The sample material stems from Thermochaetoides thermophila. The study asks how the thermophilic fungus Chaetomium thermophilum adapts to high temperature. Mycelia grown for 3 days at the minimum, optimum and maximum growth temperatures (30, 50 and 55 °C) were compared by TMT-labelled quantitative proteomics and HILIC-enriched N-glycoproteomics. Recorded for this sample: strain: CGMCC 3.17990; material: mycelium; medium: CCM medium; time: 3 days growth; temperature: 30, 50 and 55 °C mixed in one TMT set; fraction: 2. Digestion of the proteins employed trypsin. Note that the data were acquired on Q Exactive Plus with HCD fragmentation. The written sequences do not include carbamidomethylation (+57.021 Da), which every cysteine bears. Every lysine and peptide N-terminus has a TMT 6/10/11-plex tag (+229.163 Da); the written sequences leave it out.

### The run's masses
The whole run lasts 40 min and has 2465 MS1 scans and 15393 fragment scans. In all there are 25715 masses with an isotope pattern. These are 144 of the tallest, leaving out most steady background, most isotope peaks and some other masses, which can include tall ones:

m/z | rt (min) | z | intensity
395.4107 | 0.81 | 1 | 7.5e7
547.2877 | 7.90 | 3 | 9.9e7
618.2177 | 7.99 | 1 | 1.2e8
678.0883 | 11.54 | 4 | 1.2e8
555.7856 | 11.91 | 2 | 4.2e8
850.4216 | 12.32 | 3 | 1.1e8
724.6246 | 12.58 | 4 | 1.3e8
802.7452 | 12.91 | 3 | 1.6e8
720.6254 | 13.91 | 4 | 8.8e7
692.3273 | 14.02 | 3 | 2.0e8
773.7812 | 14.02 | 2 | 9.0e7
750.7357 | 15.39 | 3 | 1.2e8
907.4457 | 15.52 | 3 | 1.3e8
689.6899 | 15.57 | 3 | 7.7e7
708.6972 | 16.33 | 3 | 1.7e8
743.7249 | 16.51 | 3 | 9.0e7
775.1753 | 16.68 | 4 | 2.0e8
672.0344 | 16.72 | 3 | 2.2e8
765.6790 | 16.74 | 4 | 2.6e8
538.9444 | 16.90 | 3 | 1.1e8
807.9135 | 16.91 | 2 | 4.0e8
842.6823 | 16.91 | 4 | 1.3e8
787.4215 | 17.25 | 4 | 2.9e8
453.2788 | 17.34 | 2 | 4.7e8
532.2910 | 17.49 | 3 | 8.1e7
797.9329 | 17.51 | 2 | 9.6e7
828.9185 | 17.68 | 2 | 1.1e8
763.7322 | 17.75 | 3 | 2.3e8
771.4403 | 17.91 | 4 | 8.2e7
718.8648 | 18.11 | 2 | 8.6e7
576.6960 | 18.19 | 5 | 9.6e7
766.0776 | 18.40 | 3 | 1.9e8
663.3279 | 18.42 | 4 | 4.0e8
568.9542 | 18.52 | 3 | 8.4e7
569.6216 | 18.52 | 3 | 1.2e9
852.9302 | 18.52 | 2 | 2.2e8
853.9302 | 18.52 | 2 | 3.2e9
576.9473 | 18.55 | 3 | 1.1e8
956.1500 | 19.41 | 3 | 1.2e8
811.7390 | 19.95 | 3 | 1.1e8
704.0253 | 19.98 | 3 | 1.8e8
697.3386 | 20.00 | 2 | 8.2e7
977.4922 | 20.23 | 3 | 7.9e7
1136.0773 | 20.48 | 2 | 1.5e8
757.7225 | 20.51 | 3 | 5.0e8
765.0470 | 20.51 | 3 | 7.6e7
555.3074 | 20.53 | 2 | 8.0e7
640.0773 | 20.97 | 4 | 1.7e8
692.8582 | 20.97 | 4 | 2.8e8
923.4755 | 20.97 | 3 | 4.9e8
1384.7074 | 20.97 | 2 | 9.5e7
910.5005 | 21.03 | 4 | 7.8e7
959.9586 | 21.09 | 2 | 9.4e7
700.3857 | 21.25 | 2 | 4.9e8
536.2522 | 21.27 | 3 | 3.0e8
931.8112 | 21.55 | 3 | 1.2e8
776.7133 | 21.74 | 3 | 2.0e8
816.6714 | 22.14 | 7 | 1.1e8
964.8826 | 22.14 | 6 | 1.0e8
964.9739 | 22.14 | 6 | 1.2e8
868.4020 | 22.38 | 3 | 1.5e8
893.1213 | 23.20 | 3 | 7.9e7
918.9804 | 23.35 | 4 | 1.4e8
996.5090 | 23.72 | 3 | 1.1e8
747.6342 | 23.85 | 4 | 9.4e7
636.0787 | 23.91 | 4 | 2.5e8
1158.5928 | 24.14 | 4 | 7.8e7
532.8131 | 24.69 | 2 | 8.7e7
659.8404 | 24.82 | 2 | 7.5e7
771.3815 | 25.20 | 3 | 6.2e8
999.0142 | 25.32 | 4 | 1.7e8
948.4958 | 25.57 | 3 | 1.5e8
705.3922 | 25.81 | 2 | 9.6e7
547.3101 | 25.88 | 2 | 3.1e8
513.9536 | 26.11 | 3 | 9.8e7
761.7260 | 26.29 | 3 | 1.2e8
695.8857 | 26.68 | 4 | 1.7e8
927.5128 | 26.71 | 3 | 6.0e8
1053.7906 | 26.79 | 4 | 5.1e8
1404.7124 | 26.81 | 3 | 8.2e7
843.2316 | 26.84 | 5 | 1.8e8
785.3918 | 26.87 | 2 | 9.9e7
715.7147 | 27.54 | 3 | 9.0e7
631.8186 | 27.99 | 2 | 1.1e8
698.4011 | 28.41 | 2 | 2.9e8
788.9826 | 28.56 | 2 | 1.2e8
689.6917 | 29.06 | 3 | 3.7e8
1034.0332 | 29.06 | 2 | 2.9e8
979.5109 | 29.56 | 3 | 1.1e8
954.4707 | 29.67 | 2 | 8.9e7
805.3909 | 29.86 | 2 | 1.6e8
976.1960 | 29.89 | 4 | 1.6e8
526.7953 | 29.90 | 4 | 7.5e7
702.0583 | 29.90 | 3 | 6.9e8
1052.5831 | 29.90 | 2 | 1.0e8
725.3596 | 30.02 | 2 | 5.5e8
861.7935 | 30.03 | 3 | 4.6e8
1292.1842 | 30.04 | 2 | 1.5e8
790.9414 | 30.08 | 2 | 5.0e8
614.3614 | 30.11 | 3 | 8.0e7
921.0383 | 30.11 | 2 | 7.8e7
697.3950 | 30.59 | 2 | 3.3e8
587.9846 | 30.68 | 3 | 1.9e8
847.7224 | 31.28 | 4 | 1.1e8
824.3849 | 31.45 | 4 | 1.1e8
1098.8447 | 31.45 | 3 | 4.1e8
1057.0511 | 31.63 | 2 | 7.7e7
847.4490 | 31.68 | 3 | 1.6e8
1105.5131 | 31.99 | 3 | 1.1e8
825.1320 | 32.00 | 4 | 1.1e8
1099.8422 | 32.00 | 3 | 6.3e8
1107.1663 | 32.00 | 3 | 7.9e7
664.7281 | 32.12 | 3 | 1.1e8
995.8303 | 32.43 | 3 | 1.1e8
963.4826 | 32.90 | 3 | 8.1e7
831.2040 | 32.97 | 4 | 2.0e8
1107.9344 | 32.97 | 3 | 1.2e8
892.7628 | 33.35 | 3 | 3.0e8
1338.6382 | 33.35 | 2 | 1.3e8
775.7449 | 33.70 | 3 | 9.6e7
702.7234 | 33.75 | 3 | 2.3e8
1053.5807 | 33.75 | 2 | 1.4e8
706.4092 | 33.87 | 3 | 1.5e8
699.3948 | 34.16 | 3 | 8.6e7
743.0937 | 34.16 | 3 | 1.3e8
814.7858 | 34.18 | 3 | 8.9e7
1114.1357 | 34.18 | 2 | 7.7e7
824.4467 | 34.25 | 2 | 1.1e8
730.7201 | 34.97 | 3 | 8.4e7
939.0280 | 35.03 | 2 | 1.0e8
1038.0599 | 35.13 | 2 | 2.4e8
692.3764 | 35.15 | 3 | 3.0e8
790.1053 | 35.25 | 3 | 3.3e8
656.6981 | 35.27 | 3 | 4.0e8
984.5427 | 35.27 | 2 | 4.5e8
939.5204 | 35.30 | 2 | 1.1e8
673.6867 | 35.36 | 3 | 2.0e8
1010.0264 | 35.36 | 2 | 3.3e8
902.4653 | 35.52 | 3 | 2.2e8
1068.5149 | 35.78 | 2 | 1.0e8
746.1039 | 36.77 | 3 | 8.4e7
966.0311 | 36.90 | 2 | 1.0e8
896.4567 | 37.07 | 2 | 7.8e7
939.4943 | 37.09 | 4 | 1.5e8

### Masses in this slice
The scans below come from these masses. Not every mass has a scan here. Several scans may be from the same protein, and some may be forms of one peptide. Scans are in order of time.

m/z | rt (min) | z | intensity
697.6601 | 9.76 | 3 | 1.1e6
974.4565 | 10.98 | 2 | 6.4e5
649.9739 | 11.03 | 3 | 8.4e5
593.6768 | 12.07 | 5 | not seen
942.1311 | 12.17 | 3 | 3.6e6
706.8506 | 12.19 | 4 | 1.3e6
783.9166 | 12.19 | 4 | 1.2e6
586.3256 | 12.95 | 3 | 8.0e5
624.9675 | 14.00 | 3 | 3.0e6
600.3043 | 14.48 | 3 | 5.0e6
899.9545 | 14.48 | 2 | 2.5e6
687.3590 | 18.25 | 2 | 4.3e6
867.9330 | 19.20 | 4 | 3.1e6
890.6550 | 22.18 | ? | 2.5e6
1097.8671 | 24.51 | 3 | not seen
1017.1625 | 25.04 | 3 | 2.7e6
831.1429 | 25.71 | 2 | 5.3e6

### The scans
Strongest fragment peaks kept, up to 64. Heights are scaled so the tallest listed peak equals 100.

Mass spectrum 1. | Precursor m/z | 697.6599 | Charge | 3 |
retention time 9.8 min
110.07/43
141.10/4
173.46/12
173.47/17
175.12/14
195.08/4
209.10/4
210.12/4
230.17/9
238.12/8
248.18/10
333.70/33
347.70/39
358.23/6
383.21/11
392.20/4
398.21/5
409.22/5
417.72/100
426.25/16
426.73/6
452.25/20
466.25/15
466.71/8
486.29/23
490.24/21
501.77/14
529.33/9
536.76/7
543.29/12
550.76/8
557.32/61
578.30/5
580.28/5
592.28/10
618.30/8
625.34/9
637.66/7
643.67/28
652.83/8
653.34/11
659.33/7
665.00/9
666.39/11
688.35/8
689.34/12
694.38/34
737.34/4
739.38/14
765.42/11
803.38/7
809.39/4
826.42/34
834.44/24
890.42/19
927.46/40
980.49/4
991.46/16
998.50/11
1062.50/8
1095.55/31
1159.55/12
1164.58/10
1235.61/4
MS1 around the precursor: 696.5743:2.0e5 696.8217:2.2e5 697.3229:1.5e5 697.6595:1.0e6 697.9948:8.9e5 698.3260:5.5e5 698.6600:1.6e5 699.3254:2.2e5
Sequence: QQAHAS(+79.97)PATSNAQPM(+15.99)AR
Probability: 99%
From: General negative regulator of transcription subunit 4 (CTHT_0043390, G0S8U0, Chaetomium thermophilum)
Ions assigned:
417.72  b6-H3PO4++
557.32  b3
110.07  imm H
927.46  y9-CH4SO
347.70  b4++
694.38  b4
826.42  y8-CH4SO
1095.55  y11-CH4SO
834.44  b6-H3PO4
486.29  b2
490.24  y4
890.42  y8
991.46  y9
426.25  y4-CH4SO
466.25  b7-H3PO4++
739.38  y7-CH4SO
501.77  b8-H3PO4++
175.12  y1
1159.55  y11
689.34  y6
666.39  a4
998.50  y10-CH4SO
765.42  b5
653.34  b11-H3PO4++ iso1
383.21  b5++
592.28  b9-H2O++
665.00  p-H3PO4+++
529.33  a3
230.17  cleaved tag
625.34  y6-CH4SO
1062.50  y10
550.76  b8++
652.83  b11-H3PO4++
466.71  b6++
618.30  y5
688.35  b12-H3PO4++
803.38  y7
358.23  b1
580.28  y11++
209.10  internal AH
737.34  b12++

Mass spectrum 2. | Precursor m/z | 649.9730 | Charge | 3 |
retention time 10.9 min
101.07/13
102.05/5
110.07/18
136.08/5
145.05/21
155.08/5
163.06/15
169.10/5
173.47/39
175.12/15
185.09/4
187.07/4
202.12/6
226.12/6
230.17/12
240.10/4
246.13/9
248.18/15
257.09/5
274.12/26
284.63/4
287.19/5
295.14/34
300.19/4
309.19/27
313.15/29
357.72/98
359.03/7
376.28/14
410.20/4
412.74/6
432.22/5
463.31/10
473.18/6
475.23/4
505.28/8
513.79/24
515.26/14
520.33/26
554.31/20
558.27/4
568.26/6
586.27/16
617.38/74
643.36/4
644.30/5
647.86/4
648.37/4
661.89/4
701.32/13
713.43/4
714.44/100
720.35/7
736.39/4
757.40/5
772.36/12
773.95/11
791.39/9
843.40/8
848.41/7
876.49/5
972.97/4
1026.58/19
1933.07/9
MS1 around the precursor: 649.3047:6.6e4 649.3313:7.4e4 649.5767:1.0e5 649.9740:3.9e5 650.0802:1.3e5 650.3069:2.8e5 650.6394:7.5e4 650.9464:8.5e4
Sequence: QM(+15.99)GSAAGEQAAGPDQER
Probability: 90%
From: Nucleoporin NSP1 (NSP1, G0SBQ3, Chaetomium thermophilum)
Ions assigned:
175.12  y1
701.32  y6
101.07  imm Q
772.36  y7
230.17  cleaved tag
791.39  b6
843.40  y8
720.35  b5
848.41  b7
644.30  y5
102.05  imm E
432.22  y3

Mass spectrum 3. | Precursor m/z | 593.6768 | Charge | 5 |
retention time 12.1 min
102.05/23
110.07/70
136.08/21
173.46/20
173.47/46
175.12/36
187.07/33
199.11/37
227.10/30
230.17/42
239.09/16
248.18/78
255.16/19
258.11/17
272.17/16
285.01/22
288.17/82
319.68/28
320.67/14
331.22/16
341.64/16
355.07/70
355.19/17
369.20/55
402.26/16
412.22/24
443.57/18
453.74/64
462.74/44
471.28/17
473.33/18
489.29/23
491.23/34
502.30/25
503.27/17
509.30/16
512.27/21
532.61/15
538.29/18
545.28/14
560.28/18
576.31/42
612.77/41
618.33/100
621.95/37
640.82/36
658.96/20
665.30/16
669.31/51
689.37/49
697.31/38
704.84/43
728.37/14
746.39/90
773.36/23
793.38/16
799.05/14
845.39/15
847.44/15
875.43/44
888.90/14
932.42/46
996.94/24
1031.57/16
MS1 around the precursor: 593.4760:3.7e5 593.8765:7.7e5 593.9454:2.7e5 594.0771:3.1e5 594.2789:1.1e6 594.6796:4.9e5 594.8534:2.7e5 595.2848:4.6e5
Sequence: TASEAGEPESSGSHALGGEPEDRDHGR
Probability: 99%
From: General negative regulator of transcription subunit 4 (CTHT_0043390, G0S8U0, Chaetomium thermophilum)
Ions assigned:
618.33  b4
746.39  b6
110.07  imm H
369.20  y3
669.31  y12++
689.37  b5
932.42  y18++
875.43  b7
704.84  y13++
230.17  cleaved tag
612.77  y11++
697.31  y20+++
199.11  internal EP-CO
621.95  y18+++
175.12  y1
491.23  y8++
187.07  internal GE
227.10  internal EP
996.94  y19++
489.29  b3
102.05  imm E
773.36  y14++
258.11  internal EAG
471.28  b3-H2O
331.22  b1
402.26  b2
845.39  y16++
847.44  a7
320.67  y5++
888.90  y17++
728.37  b6-H2O

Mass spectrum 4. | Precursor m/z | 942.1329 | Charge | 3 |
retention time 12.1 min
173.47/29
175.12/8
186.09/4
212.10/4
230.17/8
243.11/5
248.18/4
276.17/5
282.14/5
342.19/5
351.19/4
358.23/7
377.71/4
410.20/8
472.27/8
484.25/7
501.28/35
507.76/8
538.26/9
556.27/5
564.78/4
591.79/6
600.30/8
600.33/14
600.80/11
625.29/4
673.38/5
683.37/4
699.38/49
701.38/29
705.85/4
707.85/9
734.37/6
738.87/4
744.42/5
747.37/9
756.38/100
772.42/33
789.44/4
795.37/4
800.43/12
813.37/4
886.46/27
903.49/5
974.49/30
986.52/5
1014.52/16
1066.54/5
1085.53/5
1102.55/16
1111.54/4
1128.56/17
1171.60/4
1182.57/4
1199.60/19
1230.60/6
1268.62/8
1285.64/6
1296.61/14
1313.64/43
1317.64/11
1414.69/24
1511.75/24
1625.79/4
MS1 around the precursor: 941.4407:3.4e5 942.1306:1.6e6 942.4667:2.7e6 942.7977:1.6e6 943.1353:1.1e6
Sequence: QNQTANQNANPPSQQSSTPTPGATR
Probability: 99%
From: RRM domain-containing protein (CTHT_0002050, G0RZ83, Chaetomium thermophilum)
Ions assigned:
756.38  y15++
699.38  y7
1313.64  b10
501.28  y5
772.42  b5
974.49  y10
701.38  b4
886.46  b6
1511.75  y15
1414.69  y14
1199.60  b9
1128.56  b8
1014.52  b7
1102.55  y11
1296.61  b10-NH3
600.33  b3
800.43  y8
1317.64  y13
538.26  internal PPSQQ
707.85  y14++
747.37  y15-H2O++
175.12  y1
230.17  cleaved tag
472.27  b2
410.20  internal PPSQ
484.25  y5-NH3
358.23  b1
1285.64  a10
1230.60  y12
243.11  internal NQ
1085.53  y11-NH3
282.14  internal PPS
986.52  a7
744.42  a5
276.17  y2
673.38  a4
625.29  internal PPSQQS
1171.60  a9
186.09  internal AN
1182.57  b9-NH3
1625.79  y16
1111.54  b8-NH3
212.10  internal NP
683.37  b4-H2O

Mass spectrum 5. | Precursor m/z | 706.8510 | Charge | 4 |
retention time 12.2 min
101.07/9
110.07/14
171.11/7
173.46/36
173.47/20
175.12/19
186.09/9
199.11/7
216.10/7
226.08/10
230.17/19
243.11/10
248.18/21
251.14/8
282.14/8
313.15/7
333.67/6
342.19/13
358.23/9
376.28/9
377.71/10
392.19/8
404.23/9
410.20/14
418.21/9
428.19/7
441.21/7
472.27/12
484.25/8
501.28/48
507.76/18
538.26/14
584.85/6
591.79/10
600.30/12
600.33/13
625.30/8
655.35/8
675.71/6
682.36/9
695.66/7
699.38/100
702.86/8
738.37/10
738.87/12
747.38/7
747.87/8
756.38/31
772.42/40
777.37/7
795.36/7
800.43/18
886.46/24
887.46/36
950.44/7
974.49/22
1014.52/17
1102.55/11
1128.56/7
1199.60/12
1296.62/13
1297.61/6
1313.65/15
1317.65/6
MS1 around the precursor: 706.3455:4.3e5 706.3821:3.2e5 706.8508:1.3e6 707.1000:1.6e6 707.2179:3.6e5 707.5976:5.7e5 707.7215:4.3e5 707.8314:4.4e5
Same neutral mass as scan 4, at another charge and at about the same time. The peaks in common include that scan's y1, y5, y7, y8, y10, y11, y13 and y15++.
Sequence: QNQTANQNANPPSQQSSTPTPGATR
Probability: 99%
From: RRM domain-containing protein (CTHT_0002050, G0RZ83, Chaetomium thermophilum)
Ions assigned:
699.38  y7
501.28  y5
772.42  b5
887.46  y9
756.38  y15++
886.46  b6
974.49  y10
175.12  y1
230.17  cleaved tag
800.43  y8
1014.52  b7
1313.65  b10
538.26  internal PPSQQ
410.20  internal PPSQ
600.33  b3
1296.62  b10-NH3
1199.60  b9
472.27  b2
1102.55  y11
243.11  internal NQ
682.36  y7-NH3
358.23  b1
186.09  internal AN
404.23  y4
101.07  imm Q
625.30  internal PPSQQS
747.87  y15-NH3++
484.25  y5-NH3
251.14  y5++
282.14  internal PPS
747.38  y15-H2O++
216.10  internal SQ
199.11  internal TP
171.11  internal TP-CO
1128.56  b8
313.15  internal PSQ
441.21  internal PSQQ
428.19  internal ANQN
1317.65  y13

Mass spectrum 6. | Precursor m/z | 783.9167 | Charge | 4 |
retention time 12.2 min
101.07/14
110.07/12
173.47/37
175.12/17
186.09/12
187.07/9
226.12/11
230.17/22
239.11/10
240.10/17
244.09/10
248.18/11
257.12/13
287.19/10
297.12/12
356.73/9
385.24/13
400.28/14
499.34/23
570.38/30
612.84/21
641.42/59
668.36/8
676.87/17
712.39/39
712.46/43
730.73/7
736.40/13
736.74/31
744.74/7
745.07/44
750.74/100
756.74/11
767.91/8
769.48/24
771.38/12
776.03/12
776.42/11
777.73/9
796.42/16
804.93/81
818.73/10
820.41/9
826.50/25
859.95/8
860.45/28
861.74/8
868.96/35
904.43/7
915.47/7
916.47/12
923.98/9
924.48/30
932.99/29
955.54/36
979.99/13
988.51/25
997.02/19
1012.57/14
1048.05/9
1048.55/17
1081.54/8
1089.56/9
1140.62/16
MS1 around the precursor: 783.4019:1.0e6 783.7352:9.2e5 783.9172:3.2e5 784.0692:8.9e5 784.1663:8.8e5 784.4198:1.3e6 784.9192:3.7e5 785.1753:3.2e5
Sequence: AVVAAAGGEGQQQQGQAQGQGQGQHKR
Probability: 99%
From: RRM domain-containing protein (CTHT_0002050, G0RZ83, Chaetomium thermophilum)
Ions assigned:
804.93  y13++
641.42  b5
712.46  b6
712.39  y11++
955.54  b9
868.96  y14++
570.38  b4
924.48  y15-NH3++
932.99  y15++
860.45  y14-NH3++
826.50  b8
988.51  y16-NH3++
769.48  b7
499.34  b3
230.17  cleaved tag
612.84  y9++
997.02  y16++
676.87  y10++
175.12  y1
1140.62  b11
796.42  y13-NH3++
1012.57  b10
400.28  b2
101.07  imm Q
257.12  internal QQ
186.09  internal GQ
110.07  imm H
776.42  y12++
244.09  internal GGE
187.07  internal GE
1089.56  y18++
767.91  y12-NH3++
668.36  y10-NH3++

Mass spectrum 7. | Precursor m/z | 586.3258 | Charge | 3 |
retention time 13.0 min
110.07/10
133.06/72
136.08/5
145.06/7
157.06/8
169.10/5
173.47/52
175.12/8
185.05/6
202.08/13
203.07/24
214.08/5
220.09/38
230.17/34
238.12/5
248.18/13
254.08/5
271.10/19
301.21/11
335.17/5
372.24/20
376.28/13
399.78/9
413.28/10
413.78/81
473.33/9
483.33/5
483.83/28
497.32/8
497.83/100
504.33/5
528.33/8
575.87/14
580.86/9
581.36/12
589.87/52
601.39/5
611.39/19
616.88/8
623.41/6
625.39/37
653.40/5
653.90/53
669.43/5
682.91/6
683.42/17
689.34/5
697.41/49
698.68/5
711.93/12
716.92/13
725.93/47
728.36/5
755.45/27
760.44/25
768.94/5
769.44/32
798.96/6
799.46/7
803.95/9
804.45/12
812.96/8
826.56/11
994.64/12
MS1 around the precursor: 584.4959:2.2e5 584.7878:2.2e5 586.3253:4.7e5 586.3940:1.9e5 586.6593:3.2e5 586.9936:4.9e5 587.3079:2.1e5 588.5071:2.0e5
Sequence: AAPKPAPSAGSGSSN
Probability: 99%
From: Multifunctional tryptophan biosynthesis protein (CTHT_0070860, G0SFH6, Chaetomium thermophilum)
Ions assigned:
497.83  b6++
413.78  b4++
133.06  y1
653.90  b10++
589.87  b8++
697.41  b11++
725.93  b12++
220.09  y2
625.39  b9++
230.17  cleaved tag
769.44  b13++
760.44  b13-H2O++
203.07  y2-NH3
372.24  b2
202.08  y2-H2O
716.92  b12-H2O++
804.45  b14-H2O++ iso1
994.64  b6
581.36  b8-H2O++ iso1
826.56  b4
301.21  b1
803.95  b14-H2O++
580.86  b8-H2O++
812.96  b14++
145.06  internal GS
623.41  internal APKP
169.10  internal AP

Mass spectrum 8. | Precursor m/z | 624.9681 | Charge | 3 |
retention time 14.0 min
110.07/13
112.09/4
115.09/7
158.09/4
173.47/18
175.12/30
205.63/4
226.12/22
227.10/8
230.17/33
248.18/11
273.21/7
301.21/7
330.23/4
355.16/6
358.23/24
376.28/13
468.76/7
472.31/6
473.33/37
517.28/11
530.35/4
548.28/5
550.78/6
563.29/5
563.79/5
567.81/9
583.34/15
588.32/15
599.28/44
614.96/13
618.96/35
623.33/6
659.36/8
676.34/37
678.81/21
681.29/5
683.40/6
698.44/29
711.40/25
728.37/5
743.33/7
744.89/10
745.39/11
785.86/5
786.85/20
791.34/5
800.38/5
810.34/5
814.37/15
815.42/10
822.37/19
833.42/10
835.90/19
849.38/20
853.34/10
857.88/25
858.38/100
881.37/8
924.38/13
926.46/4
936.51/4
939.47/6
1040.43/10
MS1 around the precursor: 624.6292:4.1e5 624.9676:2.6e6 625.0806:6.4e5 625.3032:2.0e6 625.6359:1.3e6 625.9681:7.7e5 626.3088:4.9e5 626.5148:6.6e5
Sequence: ASEAASSVAGDQSASGAR and a sodium ion in place of a proton (+21.982 Da), position not fixed by the fragments
Probability: 90%
From: General negative regulator of transcription subunit 4 (CTHT_0043390, G0S8U0, Chaetomium thermophilum)
Ions assigned:
676.34  y7
618.96  p-H2O+++
230.17  cleaved tag
175.12  y1
678.81  y15++
786.85  y17++
588.32  b4
924.38  y10-NH3
517.28  b3
815.42  b7-H2O
853.34  y9-NH3
833.42  b7
659.36  b5
743.33  y16++
301.21  b1
273.21  a1
548.28  y6
112.09  imm R-NH3
158.09  y1-NH3

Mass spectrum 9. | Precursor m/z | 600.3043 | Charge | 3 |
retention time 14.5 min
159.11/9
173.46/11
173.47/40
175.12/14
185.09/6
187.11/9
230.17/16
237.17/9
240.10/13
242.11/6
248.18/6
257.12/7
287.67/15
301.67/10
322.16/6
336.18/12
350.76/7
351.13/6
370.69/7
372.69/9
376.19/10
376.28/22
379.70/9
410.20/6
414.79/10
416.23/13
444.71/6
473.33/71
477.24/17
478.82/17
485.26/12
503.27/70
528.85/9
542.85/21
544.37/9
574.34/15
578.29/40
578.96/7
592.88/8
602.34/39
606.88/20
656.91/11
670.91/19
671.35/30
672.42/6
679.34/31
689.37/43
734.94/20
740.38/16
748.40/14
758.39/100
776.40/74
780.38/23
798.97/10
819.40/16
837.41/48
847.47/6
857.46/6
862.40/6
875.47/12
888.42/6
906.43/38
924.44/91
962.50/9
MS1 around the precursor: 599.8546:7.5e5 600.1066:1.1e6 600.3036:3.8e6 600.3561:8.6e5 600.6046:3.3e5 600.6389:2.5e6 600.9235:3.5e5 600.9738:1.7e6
Sequence: ADSVSSVSGTTTTSNR
Probability: 99%
From: Methyltransferase domain-containing protein (CTHT_0068510, G0SH32, Chaetomium thermophilum)
Ions assigned:
758.39  b6-H2O
924.44  y9
776.40  b6
503.27  b3
837.41  y8
689.37  b5
578.29  y5
602.34  b4
906.43  y9-H2O
679.34  y6
671.35  b5-H2O
780.38  y7
477.24  y4
819.40  y8-H2O
230.17  cleaved tag
574.34  a4
175.12  y1
748.40  a6
416.23  b2
875.47  b7
485.26  b3-H2O
376.19  y3
159.11  internal SV-CO
187.11  internal SV
962.50  b8
857.46  b7-H2O
847.47  a7
410.20  y8-H2O++

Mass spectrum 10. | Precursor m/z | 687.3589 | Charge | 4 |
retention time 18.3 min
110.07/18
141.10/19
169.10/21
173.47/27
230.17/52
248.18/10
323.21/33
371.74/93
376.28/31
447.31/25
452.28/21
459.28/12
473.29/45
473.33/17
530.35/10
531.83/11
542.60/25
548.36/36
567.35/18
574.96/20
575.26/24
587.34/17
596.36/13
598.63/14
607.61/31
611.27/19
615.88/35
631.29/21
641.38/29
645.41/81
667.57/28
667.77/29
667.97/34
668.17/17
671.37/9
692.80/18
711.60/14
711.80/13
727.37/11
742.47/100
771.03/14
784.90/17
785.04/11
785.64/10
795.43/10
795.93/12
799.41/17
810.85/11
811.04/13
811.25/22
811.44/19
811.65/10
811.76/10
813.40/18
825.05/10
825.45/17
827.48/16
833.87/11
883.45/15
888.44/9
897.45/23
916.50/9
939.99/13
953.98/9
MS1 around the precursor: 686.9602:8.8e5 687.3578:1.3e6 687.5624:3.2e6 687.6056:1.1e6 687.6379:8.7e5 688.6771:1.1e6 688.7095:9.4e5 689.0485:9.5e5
Sequence: TS(+79.97)SKDGANHDDGPALPPTAK
Probability: 45%
Not ruled out: TSS(+79.97)KDGANHDDGPALPPTAK [30%]; T(+79.97)SSKDGANHDDGPALPPTAK [20%]
From: General negative regulator of transcription subunit 4 (CTHT_0043390, G0S8U0, Chaetomium thermophilum)
Ions assigned (top candidate):
742.47  y5
371.74  y5++
645.41  y4
230.17  cleaved tag
473.29  internal KD
548.36  y3
323.21  y4++
607.61  b13+++
376.28  y1
447.31  y2
575.26  b12+++
897.45  b14-H3PO4++
169.10  internal PA
631.29  b14+++
141.10  internal PA-CO
813.40  b12-H3PO4++
110.07  imm H
784.90  b11-H3PO4++
531.83  y9-H2O++
833.87  b11++
727.37  b10-H3PO4++
530.35  y3-H2O
953.98  b15-H3PO4++

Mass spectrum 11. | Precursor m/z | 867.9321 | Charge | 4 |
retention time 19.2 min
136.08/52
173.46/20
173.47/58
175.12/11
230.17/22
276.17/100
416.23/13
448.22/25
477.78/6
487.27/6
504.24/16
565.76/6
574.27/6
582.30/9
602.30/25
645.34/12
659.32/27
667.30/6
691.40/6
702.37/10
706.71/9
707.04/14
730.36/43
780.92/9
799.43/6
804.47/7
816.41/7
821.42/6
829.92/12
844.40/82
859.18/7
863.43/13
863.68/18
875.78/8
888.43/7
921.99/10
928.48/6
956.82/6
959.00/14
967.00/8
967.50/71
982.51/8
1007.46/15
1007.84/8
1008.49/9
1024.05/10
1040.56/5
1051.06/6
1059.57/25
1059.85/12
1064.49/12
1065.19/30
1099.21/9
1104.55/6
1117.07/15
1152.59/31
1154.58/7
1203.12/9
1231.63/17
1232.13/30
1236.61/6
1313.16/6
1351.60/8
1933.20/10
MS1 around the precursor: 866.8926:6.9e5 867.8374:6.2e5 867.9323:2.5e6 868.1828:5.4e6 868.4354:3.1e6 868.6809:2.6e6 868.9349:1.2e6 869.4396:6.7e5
Sequence: ADADGANYGTADALPSKNDENKDGDTR
Probability: 99%
From: Uncharacterized protein (CTHT_0006390, G0RYE3, Chaetomium thermophilum)
Ions assigned:
276.17  y2
844.40  b7
967.50  y13++
136.08  imm Y
730.36  b6
1152.59  y17++
1065.19  b25+++
1232.13  y19++ iso1
659.32  b5
448.22  y4
602.30  b4
1059.57  y15++
230.17  cleaved tag
863.68  p-NH3++++
1231.63  y19++
1117.07  y16++
1007.46  b8
959.00  y13-NH3++
707.04  y15+++ iso1
863.43  p-H2O++++
416.23  b2
645.34  y13+++
1064.49  b9
175.12  y1
1024.05  y14++
702.37  a6
1203.12  y18++
706.71  y15+++
582.30  y8++
1007.84  b23+++
1351.60  b12
875.78  y20+++
1051.06  y15-NH3++
821.42  y19+++
487.27  b3
1313.16  y20++

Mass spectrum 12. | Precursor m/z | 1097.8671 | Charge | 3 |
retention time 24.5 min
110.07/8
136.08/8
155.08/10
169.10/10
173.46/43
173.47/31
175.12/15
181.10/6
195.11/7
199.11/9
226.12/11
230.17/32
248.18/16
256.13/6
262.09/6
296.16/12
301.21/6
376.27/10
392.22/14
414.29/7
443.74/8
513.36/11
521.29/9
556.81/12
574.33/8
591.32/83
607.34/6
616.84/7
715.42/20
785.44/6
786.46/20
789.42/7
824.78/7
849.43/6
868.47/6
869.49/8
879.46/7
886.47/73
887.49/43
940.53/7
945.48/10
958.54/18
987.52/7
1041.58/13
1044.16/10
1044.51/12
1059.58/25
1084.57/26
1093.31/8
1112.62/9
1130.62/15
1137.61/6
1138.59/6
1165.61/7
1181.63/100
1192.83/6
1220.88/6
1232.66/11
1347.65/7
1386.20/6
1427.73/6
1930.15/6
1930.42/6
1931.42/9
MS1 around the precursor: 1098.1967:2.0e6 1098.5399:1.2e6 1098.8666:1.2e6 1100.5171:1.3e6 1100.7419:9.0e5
Sequence: AIVSDATATATCTDEESGTPPTPSQSALQR
Probability: 99%
From: Major facilitator superfamily (MFS) profile domain-containing protein (CTHT_0005800, G0RY86, Chaetomium thermophilum)
Ions assigned:
1181.63  y11
591.32  y11++
886.47  y8
230.17  cleaved tag
1084.57  y10
1059.58  b9
715.42  b5
786.46  b6
958.54  b8
175.12  y1
1130.62  b10
1041.58  b9-H2O
296.16  internal TPP
513.36  b3
1112.62  b10-H2O
199.11  internal TP
443.74  y8++
574.33  y5
869.49  b7-H2O
789.42  y7
195.11  internal PP
940.53  b8-H2O
414.29  b2
987.52  y9
256.13  internal GTP
181.10  internal TP-H2O
301.21  b1
868.47  y8-H2O
262.09  internal TC

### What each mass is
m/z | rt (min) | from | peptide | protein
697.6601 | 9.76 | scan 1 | QQAHAS(+79.97)PATSNAQPM(+15.99)AR | General negative regulator of transcription subunit 4 (G0S8U0)
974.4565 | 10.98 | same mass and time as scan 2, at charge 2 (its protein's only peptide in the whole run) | QM(+15.99)GSAAGEQAAGPDQER | NSP1 (rests on one peptide)
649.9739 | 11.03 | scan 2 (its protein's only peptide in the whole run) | QM(+15.99)GSAAGEQAAGPDQER | NSP1 (rests on one peptide)
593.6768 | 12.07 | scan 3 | TASEAGEPESSGSHALGGEPEDRDHGR | General negative regulator of transcription subunit 4 (G0S8U0)
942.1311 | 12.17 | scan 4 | QNQTANQNANPPSQQSSTPTPGATR | RRM domain-containing protein (G0RZ83)
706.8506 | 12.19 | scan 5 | QNQTANQNANPPSQQSSTPTPGATR | RRM domain-containing protein (G0RZ83)
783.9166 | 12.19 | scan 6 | AVVAAAGGEGQQQQGQAQGQGQGQHKR | RRM domain-containing protein (G0RZ83)
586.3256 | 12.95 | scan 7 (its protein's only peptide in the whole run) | AAPKPAPSAGSGSSN | Multifunctional tryptophan biosynthesis protein (G0SFH6) (rests on one peptide)
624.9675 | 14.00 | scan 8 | ASEAASSVAGDQSASGAR, carrying a sodium ion in place of a proton (+21.982 Da) at an undetermined site | General negative regulator of transcription subunit 4 (G0S8U0)
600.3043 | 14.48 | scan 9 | ADSVSSVSGTTTTSNR | Methyltransferase domain-containing protein (G0SH32)
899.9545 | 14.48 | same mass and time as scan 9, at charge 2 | ADSVSSVSGTTTTSNR | Methyltransferase domain-containing protein (G0SH32)
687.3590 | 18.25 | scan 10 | TS(+79.97)SKDGANHDDGPALPPTAK (site uncertain) | General negative regulator of transcription subunit 4 (G0S8U0)
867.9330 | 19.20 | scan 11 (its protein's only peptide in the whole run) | ADADGANYGTADALPSKNDENKDGDTR | Uncharacterized protein (G0RYE3) (rests on one peptide)
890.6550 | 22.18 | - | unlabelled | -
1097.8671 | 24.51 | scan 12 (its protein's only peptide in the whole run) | AIVSDATATATCTDEESGTPPTPSQSALQR | Major facilitator superfamily (MFS) profile domain-containing protein (G0RY86) (rests on one peptide)
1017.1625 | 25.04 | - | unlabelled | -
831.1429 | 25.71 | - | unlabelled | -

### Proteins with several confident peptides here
- Scans 1, 3, 8 and 10: 4 peptides of General negative regulator of transcription subunit 4 (CTHT_0043390, G0S8U0, Chaetomium thermophilum). These scans cover residues 267-303 and 422-466 of its 1709 residues.
- Scans 4, 5 and 6: 2 peptides of RRM domain-containing protein (CTHT_0002050, G0RZ83, Chaetomium thermophilum). These scans cover residues 534-558 and 716-742 of its 805 residues.